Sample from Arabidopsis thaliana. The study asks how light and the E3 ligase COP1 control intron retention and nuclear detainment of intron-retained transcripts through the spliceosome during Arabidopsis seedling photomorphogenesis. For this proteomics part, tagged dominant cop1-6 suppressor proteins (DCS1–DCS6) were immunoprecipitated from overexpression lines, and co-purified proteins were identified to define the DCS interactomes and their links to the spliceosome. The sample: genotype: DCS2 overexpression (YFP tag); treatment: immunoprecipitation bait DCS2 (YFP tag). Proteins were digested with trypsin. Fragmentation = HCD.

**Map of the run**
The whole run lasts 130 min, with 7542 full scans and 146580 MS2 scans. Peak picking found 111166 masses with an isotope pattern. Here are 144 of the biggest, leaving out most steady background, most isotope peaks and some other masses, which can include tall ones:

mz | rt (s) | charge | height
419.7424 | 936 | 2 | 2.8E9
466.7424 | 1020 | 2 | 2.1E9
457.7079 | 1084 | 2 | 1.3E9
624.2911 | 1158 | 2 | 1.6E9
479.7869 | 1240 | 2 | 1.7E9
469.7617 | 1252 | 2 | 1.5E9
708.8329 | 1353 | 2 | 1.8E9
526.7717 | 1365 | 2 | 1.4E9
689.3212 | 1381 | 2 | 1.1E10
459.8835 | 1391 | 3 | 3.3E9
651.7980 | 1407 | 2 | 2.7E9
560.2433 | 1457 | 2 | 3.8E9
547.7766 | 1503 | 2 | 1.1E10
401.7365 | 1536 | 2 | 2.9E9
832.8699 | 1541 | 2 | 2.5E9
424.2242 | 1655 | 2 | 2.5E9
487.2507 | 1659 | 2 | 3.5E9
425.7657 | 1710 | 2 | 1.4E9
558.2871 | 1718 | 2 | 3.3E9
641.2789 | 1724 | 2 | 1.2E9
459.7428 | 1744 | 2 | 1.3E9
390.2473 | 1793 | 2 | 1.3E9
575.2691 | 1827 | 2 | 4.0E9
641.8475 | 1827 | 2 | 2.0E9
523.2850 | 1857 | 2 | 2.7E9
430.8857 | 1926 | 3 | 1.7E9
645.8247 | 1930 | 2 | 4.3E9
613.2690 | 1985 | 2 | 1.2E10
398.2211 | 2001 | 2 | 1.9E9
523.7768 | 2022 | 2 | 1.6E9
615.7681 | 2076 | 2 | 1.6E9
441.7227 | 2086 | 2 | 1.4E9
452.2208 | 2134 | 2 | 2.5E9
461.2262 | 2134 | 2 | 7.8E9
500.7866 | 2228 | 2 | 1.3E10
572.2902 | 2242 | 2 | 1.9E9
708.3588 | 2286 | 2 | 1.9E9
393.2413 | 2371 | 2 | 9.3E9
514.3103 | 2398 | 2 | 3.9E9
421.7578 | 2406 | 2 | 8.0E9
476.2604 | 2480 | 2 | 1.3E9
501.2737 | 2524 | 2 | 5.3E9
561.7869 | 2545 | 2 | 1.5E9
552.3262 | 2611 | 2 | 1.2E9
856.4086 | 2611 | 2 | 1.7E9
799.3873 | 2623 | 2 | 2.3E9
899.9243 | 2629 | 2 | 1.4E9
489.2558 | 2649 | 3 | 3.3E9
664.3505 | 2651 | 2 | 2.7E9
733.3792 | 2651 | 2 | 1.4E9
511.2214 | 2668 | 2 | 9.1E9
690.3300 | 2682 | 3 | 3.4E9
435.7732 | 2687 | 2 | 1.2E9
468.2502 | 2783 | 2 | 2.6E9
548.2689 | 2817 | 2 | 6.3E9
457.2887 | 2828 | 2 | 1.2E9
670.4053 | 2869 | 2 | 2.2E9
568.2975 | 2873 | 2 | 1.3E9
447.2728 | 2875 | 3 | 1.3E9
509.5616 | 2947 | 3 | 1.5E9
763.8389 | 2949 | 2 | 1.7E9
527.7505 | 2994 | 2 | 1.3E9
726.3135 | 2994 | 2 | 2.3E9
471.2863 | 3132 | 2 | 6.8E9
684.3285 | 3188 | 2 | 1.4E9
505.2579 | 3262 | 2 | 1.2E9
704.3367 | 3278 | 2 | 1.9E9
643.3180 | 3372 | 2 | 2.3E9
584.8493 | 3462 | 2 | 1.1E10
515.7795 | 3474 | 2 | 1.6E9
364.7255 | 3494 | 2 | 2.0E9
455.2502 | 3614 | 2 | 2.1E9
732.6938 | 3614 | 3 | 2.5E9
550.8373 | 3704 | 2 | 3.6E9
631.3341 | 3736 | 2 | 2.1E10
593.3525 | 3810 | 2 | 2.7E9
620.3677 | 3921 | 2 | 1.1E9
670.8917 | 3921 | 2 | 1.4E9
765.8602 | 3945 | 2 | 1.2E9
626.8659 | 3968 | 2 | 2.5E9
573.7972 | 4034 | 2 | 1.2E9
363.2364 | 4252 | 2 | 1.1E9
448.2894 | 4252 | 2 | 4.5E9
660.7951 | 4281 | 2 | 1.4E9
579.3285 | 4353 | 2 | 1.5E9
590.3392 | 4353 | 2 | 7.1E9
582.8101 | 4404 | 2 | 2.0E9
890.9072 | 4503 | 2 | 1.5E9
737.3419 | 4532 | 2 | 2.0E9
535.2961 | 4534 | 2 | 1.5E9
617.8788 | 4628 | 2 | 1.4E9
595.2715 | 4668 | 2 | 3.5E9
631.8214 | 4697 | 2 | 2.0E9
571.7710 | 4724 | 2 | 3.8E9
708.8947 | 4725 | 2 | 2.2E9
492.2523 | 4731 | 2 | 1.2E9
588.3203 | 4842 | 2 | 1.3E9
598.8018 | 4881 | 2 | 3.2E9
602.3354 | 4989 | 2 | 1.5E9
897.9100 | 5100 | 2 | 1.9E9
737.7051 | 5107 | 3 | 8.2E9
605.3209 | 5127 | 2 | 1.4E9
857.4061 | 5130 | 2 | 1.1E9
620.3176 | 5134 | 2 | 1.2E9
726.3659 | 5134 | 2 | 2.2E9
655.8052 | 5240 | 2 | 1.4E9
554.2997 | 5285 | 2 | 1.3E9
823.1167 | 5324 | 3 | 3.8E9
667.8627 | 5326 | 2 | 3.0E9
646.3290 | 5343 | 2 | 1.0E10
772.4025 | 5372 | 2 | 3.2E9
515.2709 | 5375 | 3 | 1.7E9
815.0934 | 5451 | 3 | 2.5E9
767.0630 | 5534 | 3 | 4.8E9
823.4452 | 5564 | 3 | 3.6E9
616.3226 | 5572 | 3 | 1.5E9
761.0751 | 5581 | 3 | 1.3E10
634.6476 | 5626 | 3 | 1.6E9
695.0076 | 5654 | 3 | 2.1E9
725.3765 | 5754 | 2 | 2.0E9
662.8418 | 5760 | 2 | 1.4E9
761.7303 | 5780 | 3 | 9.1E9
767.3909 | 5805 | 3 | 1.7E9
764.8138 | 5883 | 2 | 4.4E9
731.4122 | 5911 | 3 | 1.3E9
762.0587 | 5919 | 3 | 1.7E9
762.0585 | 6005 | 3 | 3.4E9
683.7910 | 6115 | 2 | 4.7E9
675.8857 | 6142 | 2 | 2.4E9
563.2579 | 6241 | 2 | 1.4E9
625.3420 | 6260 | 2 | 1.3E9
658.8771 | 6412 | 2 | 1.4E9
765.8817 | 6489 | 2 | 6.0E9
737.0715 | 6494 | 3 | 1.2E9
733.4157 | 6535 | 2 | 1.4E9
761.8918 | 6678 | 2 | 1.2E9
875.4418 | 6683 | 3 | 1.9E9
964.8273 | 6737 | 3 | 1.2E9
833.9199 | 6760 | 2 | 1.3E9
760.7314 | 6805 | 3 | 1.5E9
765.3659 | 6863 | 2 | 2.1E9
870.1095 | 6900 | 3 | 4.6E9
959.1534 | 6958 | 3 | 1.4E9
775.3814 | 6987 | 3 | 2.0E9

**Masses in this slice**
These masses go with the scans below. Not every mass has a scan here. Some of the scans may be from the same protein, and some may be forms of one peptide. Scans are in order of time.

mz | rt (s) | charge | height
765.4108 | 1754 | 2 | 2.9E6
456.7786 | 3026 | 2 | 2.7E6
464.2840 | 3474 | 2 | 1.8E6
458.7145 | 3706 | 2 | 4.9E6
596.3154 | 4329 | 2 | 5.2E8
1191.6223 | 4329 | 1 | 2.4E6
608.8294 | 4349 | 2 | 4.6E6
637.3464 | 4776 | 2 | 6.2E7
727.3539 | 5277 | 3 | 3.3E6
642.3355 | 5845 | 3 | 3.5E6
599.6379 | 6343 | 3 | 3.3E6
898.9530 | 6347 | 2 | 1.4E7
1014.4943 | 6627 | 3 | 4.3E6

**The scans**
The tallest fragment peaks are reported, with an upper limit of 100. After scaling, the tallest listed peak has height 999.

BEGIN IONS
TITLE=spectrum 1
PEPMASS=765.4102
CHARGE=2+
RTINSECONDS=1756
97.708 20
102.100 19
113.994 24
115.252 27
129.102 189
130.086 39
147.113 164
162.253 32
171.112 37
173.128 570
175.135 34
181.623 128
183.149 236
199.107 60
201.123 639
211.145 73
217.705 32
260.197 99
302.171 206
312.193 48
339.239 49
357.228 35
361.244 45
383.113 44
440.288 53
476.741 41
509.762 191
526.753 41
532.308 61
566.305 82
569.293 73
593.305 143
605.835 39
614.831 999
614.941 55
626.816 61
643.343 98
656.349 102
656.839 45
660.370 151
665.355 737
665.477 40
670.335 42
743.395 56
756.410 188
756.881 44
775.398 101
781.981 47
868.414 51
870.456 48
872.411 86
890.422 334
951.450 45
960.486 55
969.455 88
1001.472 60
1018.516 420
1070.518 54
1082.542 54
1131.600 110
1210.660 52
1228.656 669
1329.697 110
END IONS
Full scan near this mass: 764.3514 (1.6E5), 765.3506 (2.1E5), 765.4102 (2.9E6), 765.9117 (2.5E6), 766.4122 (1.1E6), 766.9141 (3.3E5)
Peptide: TVTPIKDDQGNTIK
Conf.: high
Alternatives: none in contention
Protein: Phototropin-2 (PHOT2, P93025)
Annotation: 147.113: y_1+, 260.197: y_2+, 361.244: y_3+, 532.308: y_5+, 660.370: y_6+, 775.398: y_7+, 890.422: y_8+, 1018.516: y_9+, 509.762: y_9++, 1131.600: y_10+, 566.305: y_10++, 1228.656: y_11+, 614.831: y_11++, 1329.697: y_12+, 665.355: y_12++, 201.123: b_2+, 302.171: b_3+, 870.456: b_8+, 129.102: y_1-H2O+, 130.086: y_1-NH3+, 643.343: y_6-NH3+, 872.411: y_8-H2O+, 656.349: y_12-H2O++, 656.839: y_12-NH3++, 626.816: b_12-H2O++, 173.128: a_2+, 756.410: parent-H2O++, 171.112: int(TP-CO), 183.149: int(PI-CO), 199.107: int(TP), 211.145: int(PI), 312.193: int(TPI), 339.239: int(PIK), 440.288: int(TPIK), 569.293: int(PIKDD)

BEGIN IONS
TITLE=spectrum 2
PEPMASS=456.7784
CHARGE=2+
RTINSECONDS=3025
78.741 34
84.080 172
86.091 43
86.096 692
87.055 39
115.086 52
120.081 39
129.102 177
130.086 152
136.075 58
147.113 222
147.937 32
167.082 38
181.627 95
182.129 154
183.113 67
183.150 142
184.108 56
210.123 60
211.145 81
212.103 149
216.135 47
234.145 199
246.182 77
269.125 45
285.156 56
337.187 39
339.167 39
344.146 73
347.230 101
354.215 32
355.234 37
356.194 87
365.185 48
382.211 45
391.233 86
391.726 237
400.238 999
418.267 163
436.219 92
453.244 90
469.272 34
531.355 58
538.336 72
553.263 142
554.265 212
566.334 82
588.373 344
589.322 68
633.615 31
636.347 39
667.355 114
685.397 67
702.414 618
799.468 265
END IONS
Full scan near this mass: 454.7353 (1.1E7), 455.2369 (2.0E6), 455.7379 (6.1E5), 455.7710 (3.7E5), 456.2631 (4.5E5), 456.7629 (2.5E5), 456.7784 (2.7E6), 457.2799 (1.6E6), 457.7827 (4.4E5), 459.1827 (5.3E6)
Peptide: LPNGLALSK
Conf.: high
Alternatives: none in contention
Protein: Protein STRICTOSIDINE SYNTHASE-LIKE 8 (SSL8, Q9M1J7)
Annotation: 147.113: y_1+, 234.145: y_2+, 347.230: y_3+, 418.267: y_4+, 531.355: y_5+, 588.373: y_6+, 702.414: y_7+, 799.468: y_8+, 400.238: y_8++, 211.145: b_2+, 382.211: b_4+, 566.334: b_6+, 129.102: y_1-H2O+, 130.086: y_1-NH3+, 216.135: y_2-H2O+, 685.397: y_7-NH3+, 391.233: y_8-H2O++, 391.726: y_8-NH3++, 365.185: b_4-NH3+, 183.150: a_2+, 354.215: a_4+, 538.336: a_6+, 184.108: int(PN-CO), 212.103: int(PN), 269.125: int(PNG), 285.156: int(NGL), 355.234: int(GLAL), 356.194: int(NGLA), 453.244: int(PNGLA), 84.080: immonium K-NH3, 86.096: immonium L/I, 87.055: immonium N

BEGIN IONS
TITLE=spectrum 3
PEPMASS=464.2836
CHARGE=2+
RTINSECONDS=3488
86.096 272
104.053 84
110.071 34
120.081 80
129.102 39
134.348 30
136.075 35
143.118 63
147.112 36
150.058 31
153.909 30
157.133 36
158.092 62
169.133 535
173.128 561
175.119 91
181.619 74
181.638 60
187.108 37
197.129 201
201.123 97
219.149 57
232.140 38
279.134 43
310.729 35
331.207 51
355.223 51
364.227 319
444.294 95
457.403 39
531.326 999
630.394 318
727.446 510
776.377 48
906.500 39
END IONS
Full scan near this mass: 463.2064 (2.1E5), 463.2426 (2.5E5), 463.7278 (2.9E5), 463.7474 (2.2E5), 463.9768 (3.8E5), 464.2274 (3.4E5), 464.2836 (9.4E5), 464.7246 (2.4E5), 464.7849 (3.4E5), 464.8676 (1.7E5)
Peptide: SIPVSLVGR
Conf.: high
Alternatives: none in contention
Protein: Phototropin-2 (PHOT2, P93025)
Annotation: 175.119: y_1+, 232.140: y_2+, 331.207: y_3+, 444.294: y_4+, 531.326: y_5+, 630.394: y_6+, 727.446: y_7+, 364.227: y_7++, 201.123: b_2+, 158.092: y_1-NH3+, 355.223: y_7-H2O++, 173.128: a_2+, 169.133: int(PV-CO), 187.108: int(VS), 197.129: int(PV), 86.096: immonium L/I

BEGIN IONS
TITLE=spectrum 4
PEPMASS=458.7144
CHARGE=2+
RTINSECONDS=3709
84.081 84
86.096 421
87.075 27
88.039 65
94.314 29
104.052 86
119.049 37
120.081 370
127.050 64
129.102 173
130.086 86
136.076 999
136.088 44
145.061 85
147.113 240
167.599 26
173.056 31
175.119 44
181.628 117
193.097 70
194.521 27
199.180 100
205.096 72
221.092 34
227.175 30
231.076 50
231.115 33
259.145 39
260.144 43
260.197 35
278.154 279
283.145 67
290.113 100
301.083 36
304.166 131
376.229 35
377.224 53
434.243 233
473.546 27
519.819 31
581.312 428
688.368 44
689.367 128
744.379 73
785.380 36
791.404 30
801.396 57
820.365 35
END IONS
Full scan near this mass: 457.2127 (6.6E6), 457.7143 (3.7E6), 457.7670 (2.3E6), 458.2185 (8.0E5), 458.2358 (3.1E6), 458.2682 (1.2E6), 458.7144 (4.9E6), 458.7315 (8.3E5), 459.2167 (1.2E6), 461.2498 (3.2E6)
Peptide: DGYFGVMK
Conf.: high
Alternatives: none in contention
Protein: Protein STRICTOSIDINE SYNTHASE-LIKE 8 (SSL8, Q9M1J7)
Annotation: 147.113: y_1+, 278.154: y_2+, 377.224: y_3+, 434.243: y_4+, 581.312: y_5+, 744.379: y_6+, 801.396: y_7+, 173.056: b_2+, 129.102: y_1-H2O+, 130.086: y_1-NH3+, 260.144: y_2-H2O+, 88.039: a_1+, 145.061: a_2+, 193.097: int(GY-CO), 205.096: int(FG), 221.092: int(GY), 231.115: int(VM), 304.166: int(FGV), 84.081: immonium K-NH3, 104.052: immonium M, 120.081: immonium F, 136.076: immonium Y

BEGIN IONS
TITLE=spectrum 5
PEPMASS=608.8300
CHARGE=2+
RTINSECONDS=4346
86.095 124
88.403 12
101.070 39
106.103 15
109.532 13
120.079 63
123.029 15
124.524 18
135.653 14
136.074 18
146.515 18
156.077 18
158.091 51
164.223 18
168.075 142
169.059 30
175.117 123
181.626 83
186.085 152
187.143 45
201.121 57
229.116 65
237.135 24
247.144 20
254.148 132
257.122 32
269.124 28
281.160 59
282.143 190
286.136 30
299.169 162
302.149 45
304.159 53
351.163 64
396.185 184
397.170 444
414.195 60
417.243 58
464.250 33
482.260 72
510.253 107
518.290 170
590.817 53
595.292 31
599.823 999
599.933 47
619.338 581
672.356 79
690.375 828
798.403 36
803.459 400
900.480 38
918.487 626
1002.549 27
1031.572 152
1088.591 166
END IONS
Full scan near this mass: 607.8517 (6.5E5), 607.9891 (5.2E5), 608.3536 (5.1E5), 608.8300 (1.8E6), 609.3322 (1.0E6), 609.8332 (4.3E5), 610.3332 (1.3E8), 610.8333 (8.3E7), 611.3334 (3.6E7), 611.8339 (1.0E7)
Peptide: QGIDLATTLER
Conf.: high
Alternatives: none in contention
Protein: Phototropin-2 (PHOT2, P93025)
Annotation: 175.117: y_1+, 304.159: y_2+, 417.243: y_3+, 518.290: y_4+, 619.338: y_5+, 690.375: y_6+, 803.459: y_7+, 918.487: y_8+, 1031.572: y_9+, 1088.591: y_10+, 186.085: b_2+, 299.169: b_3+, 414.195: b_4+, 672.356: y_6-H2O+, 900.480: y_8-H2O+, 168.075: b_2-H2O+, 169.059: b_2-NH3+, 281.160: b_3-H2O+, 282.143: b_3-NH3+, 396.185: b_4-H2O+, 397.170: b_4-NH3+, 510.253: b_5-NH3+, 101.070: a_1+, 158.091: a_2+, 599.823: parent-H2O++, 201.121: int(ID-CO), 229.116: int(ID), 286.136: int(GID), 86.095: immonium L/I

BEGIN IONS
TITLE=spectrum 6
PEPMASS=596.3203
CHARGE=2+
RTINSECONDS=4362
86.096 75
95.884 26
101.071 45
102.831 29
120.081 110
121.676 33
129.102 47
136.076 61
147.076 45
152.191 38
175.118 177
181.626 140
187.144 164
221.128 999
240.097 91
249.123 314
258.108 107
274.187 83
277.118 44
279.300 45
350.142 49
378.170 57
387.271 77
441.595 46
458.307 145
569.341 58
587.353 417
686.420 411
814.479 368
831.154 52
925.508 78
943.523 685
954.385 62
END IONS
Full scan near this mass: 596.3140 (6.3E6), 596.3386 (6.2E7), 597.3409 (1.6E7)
Peptide: TFEQVEAIVR
Conf.: high
Alternatives: none in contention
Protein: CHD3-type chromatin-remodeling factor PICKLE (PKL, Q9S775)
Annotation: 175.118: y_1+, 274.187: y_2+, 387.271: y_3+, 458.307: y_4+, 587.353: y_5+, 686.420: y_6+, 814.479: y_7+, 943.523: y_8+, 249.123: b_2+, 378.170: b_3+, 569.341: y_5-H2O+, 925.508: y_8-H2O+, 221.128: a_2+, 240.097: int(EQ-H2O), 258.108: int(EQ), 277.118: int(FE), 86.096: immonium L/I, 101.071: immonium Q, 120.081: immonium F

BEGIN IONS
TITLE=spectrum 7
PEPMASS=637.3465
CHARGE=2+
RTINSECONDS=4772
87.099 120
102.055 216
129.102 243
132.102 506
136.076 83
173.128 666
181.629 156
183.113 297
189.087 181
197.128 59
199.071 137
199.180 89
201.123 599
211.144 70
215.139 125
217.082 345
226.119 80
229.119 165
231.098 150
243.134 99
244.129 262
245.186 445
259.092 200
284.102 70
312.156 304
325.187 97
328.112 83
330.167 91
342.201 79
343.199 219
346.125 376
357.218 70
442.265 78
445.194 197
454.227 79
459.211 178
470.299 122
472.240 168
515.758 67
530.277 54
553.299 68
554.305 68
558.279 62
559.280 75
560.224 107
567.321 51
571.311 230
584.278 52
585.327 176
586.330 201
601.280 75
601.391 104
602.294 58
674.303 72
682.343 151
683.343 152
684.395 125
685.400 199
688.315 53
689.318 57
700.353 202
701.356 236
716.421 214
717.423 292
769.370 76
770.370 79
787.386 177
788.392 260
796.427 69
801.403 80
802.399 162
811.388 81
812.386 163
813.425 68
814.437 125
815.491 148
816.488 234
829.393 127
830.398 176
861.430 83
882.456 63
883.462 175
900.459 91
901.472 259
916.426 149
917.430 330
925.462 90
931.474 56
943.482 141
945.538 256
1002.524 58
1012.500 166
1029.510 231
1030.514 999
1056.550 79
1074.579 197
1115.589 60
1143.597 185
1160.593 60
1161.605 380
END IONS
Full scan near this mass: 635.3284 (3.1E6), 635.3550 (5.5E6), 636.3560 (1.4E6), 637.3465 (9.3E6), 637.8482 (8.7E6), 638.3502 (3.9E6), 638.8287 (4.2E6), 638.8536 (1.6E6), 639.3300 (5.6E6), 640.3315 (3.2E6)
Peptide: LSGETGEILEIL
Conf.: fairly high
Alternatives: none in contention
Protein: Protein STRICTOSIDINE SYNTHASE-LIKE 8 (SSL8, Q9M1J7)
Annotation: 132.102: y_1+, 245.186: y_2+, 1160.593: y_11+, 201.123: b_2+, 674.303: b_7+, 787.386: b_8+, 900.459: b_9+, 1029.510: b_10+, 183.113: b_2-H2O+, 769.370: b_8-H2O+, 882.456: b_9-H2O+, 173.128: a_2+, 102.055: immonium E

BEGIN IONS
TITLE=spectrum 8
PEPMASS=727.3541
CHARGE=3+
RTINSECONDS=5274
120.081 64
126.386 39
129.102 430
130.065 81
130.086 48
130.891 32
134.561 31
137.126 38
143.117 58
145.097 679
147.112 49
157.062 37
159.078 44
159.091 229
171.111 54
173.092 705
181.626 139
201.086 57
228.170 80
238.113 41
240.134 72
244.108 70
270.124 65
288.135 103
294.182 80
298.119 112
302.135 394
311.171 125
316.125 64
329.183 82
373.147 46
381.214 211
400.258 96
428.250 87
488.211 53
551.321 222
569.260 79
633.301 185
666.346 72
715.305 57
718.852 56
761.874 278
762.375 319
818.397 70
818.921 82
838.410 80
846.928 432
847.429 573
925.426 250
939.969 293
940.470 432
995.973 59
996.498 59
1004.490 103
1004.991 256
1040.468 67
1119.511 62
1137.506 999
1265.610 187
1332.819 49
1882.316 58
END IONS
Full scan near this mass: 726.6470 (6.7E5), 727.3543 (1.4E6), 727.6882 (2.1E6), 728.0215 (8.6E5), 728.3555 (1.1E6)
Peptide: TAEWGLSAVKPDSGDDGISFK
Conf.: high
Alternatives: none in contention
Protein: Phototropin-2 (PHOT2, P93025)
Annotation: 147.112: y_1+, 294.182: y_2+, 381.214: y_3+, 551.321: y_5+, 666.346: y_6+, 925.426: y_9+, 1040.468: y_10+, 1137.506: y_11+, 569.260: y_11++, 1265.610: y_12+, 633.301: y_12++, 761.874: y_15++, 846.928: y_17++, 939.969: y_18++, 1004.490: y_19++, 173.092: b_2+, 302.135: b_3+, 488.211: b_4+, 129.102: y_1-H2O+, 130.086: y_1-NH3+, 1119.511: y_11-H2O+, 995.973: y_19-NH3++, 145.097: a_2+, 143.117: int(GL-CO), 159.078: int(SA), 171.111: int(GL), 201.086: int(AE), 228.170: int(VK), 244.108: int(WG), 329.183: int(GLSA), 120.081: immonium F, 159.091: immonium W, 762.375: y_15++ 13C, 847.429: y_17++ 13C, 940.470: y_18++ 13C

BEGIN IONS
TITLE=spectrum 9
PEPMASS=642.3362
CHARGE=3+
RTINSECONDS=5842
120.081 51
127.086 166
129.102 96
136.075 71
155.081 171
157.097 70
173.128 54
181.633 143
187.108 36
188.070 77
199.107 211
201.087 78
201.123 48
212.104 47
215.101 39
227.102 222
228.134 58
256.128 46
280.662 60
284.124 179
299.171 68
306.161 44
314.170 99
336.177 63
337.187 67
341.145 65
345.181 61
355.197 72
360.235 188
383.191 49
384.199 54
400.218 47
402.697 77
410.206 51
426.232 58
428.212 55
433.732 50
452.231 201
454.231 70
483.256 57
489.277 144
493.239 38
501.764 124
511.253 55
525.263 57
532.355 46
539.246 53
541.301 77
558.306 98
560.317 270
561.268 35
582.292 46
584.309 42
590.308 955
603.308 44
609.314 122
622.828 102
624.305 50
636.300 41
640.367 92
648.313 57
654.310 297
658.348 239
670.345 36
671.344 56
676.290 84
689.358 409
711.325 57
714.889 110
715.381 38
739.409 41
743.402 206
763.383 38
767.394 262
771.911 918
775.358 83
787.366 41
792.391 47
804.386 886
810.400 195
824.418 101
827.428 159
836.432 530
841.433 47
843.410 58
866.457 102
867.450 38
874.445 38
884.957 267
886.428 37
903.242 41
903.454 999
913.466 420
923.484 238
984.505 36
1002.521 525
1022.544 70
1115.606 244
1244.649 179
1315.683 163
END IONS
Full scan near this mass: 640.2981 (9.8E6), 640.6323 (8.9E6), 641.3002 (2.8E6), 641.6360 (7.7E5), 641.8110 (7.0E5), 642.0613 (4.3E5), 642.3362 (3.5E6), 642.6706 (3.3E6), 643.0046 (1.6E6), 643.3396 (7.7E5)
Peptide: VGPEGGLAELVVDEAEGRK
Conf.: high
Alternatives: none in contention
Protein: Protein STRICTOSIDINE SYNTHASE-LIKE 8 (SSL8, Q9M1J7)
Annotation: 360.235: y_3+, 489.277: y_4+, 560.317: y_5+, 280.662: y_5++, 689.358: y_6+, 345.181: y_6++, 804.386: y_7+, 402.697: y_7++, 903.454: y_8+, 452.231: y_8++, 1002.521: y_9+, 501.764: y_9++, 1115.606: y_10+, 558.306: y_10++, 1244.649: y_11+, 622.828: y_11++, 1315.683: y_12+, 658.348: y_12++, 714.889: y_13++, 743.402: y_14++, 771.911: y_15++, 836.432: y_16++, 884.957: y_17++, 590.308: y_17+++, 913.466: y_18++, 609.314: y_18+++, 157.097: b_2+, 383.191: b_4+, 810.400: b_9+, 923.484: b_10+, 1022.544: b_11+, 671.344: y_6-H2O+, 336.177: y_6-H2O++, 787.366: y_7-NH3+, 886.428: y_8-NH3+, 984.505: y_9-H2O+, 827.428: y_16-H2O++, 792.391: b_9-H2O+, 129.102: a_2+, 355.197: a_4+, 127.086: int(GP-CO), 155.081: int(GP), 187.108: int(VD-CO), 199.107: int(PE-CO), 201.087: int(AE), 215.101: int(VD), 227.102: int(PE), 228.134: int(GGL), 284.124: int(GPE), 299.171: int(GGLA), 314.170: int(LAE), 341.145: int(GPEG), 454.231: int(PEGGL)

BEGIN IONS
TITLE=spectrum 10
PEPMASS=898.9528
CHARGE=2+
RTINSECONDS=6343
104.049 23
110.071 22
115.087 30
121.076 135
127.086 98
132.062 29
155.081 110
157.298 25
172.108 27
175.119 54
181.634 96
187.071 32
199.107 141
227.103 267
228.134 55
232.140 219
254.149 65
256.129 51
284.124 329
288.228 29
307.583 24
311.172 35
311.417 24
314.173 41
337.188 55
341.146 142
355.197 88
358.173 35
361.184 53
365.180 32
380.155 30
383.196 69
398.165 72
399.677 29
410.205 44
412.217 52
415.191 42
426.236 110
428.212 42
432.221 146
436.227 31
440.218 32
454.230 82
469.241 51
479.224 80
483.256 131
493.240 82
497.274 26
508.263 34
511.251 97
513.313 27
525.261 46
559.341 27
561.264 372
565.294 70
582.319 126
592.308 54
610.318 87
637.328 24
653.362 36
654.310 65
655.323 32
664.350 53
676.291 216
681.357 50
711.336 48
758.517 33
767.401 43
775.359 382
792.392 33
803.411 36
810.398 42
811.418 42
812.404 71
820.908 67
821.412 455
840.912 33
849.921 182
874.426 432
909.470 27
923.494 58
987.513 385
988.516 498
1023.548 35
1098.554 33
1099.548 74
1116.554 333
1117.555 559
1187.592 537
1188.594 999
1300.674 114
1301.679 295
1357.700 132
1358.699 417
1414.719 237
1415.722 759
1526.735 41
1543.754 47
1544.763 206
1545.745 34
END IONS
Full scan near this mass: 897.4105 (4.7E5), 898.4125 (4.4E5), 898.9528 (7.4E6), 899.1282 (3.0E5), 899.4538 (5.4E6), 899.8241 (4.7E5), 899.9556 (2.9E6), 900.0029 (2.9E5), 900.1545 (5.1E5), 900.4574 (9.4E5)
Compared with scan 9, this peptide measures about 128.10 Da lighter. Recurring here: scan 9's b_4+, b_9+ and b_10+. Moved by the same mass: scan 9's y_3+ to 232.140 (y_2+ here), y_4+ to 361.184 (y_3+ here), y_5+ to 432.221 (y_4+ here), y_6+ to 561.264 (y_5+ here), y_7+ to 676.291 (y_6+ here).
Peptide: VGPEGGLAELVVDEAEGR
Conf.: high
Alternatives: none in contention
Protein: Protein STRICTOSIDINE SYNTHASE-LIKE 8 (SSL8, Q9M1J7)
Annotation: 175.119: y_1+, 232.140: y_2+, 361.184: y_3+, 432.221: y_4+, 561.264: y_5+, 676.291: y_6+, 775.359: y_7+, 874.426: y_8+, 987.513: y_9+, 1116.554: y_10+, 1187.592: y_11+, 1300.674: y_12+, 1357.700: y_13+, 1414.719: y_14+, 1543.754: y_15+, 820.908: y_16++, 254.149: b_3+, 383.196: b_4+, 440.218: b_5+, 610.318: b_7+, 681.357: b_8+, 810.398: b_9+, 923.494: b_10+, 415.191: y_4-NH3+, 1098.554: y_10-H2O+, 1526.735: y_15-NH3+, 812.404: y_16-NH3++, 840.912: y_17-NH3++, 365.180: b_4-H2O+, 479.224: b_6-H2O+, 592.308: b_7-H2O+, 792.392: b_9-H2O+, 355.197: a_4+, 412.217: a_5+, 653.362: a_8+, 228.134: int(GGL), 284.124: int(GPE), 314.173: int(LAE), 341.146: int(GPEG), 454.230: int(PEGGL)

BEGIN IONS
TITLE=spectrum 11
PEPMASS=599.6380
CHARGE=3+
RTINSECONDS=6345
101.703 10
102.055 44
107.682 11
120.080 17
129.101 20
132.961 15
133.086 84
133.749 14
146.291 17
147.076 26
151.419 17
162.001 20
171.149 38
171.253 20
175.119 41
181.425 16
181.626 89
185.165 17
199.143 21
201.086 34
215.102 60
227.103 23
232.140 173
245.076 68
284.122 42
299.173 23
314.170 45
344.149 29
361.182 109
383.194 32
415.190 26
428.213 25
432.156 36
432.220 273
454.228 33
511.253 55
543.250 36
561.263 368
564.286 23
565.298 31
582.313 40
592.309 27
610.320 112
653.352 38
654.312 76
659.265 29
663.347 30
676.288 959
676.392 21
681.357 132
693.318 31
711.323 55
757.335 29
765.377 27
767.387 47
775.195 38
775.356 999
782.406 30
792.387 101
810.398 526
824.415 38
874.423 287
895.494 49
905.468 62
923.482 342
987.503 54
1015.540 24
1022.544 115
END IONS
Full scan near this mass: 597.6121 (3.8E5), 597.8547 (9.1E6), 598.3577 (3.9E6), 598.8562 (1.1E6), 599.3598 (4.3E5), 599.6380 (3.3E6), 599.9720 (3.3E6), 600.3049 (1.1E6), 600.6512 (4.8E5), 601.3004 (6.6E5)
The same neutral mass as scan 10, at another charge and at about the same time. Shared peaks include scan 10's y_2+, y_3+, y_4+, y_5+, y_6+, y_7+, y_8+ and y_9+.
Peptide: VGPEGGLAELVVDEAEGR
Conf.: high
Alternatives: none in contention
Protein: Protein STRICTOSIDINE SYNTHASE-LIKE 8 (SSL8, Q9M1J7)
Annotation: 175.119: y_1+, 232.140: y_2+, 361.182: y_3+, 432.220: y_4+, 561.263: y_5+, 676.288: y_6+, 775.356: y_7+, 874.423: y_8+, 987.503: y_9+, 383.194: b_4+, 610.320: b_7+, 681.357: b_8+, 810.398: b_9+, 923.482: b_10+, 1022.544: b_11+, 415.190: y_4-NH3+, 543.250: y_5-H2O+, 659.265: y_6-NH3+, 592.309: b_7-H2O+, 663.347: b_8-H2O+, 792.387: b_9-H2O+, 905.468: b_10-H2O+, 129.101: a_2+, 782.406: a_9+, 171.149: int(VV-CO), 199.143: int(VV), 201.086: int(AE), 215.102: int(VD), 227.103: int(PE), 245.076: int(DE), 284.122: int(GPE), 299.173: int(GGLA), 314.170: int(LAE), 454.228: int(PEGGL), 102.055: immonium E

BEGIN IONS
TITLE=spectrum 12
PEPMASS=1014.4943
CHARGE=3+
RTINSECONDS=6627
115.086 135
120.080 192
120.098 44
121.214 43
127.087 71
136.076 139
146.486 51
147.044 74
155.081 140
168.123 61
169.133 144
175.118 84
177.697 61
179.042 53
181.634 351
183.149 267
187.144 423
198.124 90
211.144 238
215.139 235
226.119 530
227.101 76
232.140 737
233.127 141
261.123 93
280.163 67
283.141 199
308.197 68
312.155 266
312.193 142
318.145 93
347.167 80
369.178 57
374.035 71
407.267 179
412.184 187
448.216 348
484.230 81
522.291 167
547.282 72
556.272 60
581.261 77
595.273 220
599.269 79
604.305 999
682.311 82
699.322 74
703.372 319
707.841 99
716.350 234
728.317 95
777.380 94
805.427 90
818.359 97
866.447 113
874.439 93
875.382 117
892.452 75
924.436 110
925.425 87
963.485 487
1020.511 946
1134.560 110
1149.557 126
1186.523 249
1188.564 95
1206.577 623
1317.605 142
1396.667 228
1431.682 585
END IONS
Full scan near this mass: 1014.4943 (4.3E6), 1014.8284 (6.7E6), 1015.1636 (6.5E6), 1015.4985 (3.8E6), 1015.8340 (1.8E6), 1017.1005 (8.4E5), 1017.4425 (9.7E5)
Peptide: TIPLPVDGPESLEFDPQGEGPYVGVTDGR
Conf.: high
Alternatives: none in contention
Protein: Protein STRICTOSIDINE SYNTHASE-LIKE 8 (SSL8, Q9M1J7)
Annotation: 175.118: y_1+, 232.140: y_2+, 347.167: y_3+, 448.216: y_4+, 547.282: y_5+, 604.305: y_6+, 703.372: y_7+, 866.447: y_8+, 963.485: y_9+, 1020.511: y_10+, 1149.557: y_11+, 1206.577: y_12+, 1431.682: y_14+, 716.350: y_14++, 215.139: b_2+, 312.193: b_3+, 1188.564: y_12-H2O+, 595.273: y_12-NH3++, 1317.605: y_13-NH3+, 707.841: y_14-NH3++, 407.267: b_4-H2O+, 187.144: a_2+, 127.087: int(GP-CO), 155.081: int(GP), 183.149: int(IP-CO), 198.124: int(PQ-CO), 211.144: int(IP), 226.119: int(PQ), 227.101: int(PE), 233.127: int(PY-CO), 261.123: int(PY), 283.141: int(PQG), 308.197: int(PLP), 312.155: int(PVD), 318.145: int(GPY), 369.178: int(PVDG), 412.184: int(PQGE), 522.291: int(PLPVD), 120.080: immonium F, 136.076: immonium Y

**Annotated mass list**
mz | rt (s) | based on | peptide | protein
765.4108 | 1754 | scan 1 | TVTPIKDDQGNTIK | PHOT2
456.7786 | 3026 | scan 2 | LPNGLALSK | SSL8
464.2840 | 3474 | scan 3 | SIPVSLVGR | PHOT2
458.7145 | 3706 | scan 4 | DGYFGVMK | SSL8
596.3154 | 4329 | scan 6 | TFEQVEAIVR | PKL
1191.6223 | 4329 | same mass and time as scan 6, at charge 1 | TFEQVEAIVR | PKL
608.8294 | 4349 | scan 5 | QGIDLATTLER | PHOT2
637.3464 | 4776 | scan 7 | LSGETGEILEIL | SSL8
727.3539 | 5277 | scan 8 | TAEWGLSAVKPDSGDDGISFK | PHOT2
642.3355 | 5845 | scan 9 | VGPEGGLAELVVDEAEGRK | SSL8
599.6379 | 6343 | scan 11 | VGPEGGLAELVVDEAEGR | SSL8
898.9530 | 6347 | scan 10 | VGPEGGLAELVVDEAEGR | SSL8
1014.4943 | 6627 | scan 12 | TIPLPVDGPESLEFDPQGEGPYVGVTDGR | SSL8

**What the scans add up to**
- Scans 1, 3, 5 and 8: 4 peptides of Phototropin-2 (PHOT2, P93025). These scans cover residues 70-90, 215-228, 376-386 and 826-834 of its 915 residues.
- Scans 2, 4, 7, 9, 10, 11 and 12: 6 peptides of Protein STRICTOSIDINE SYNTHASE-LIKE 8 (SSL8, Q9M1J7). These scans cover residues 47-75, 127-153, 215-223 and 322-333 of its 376 residues.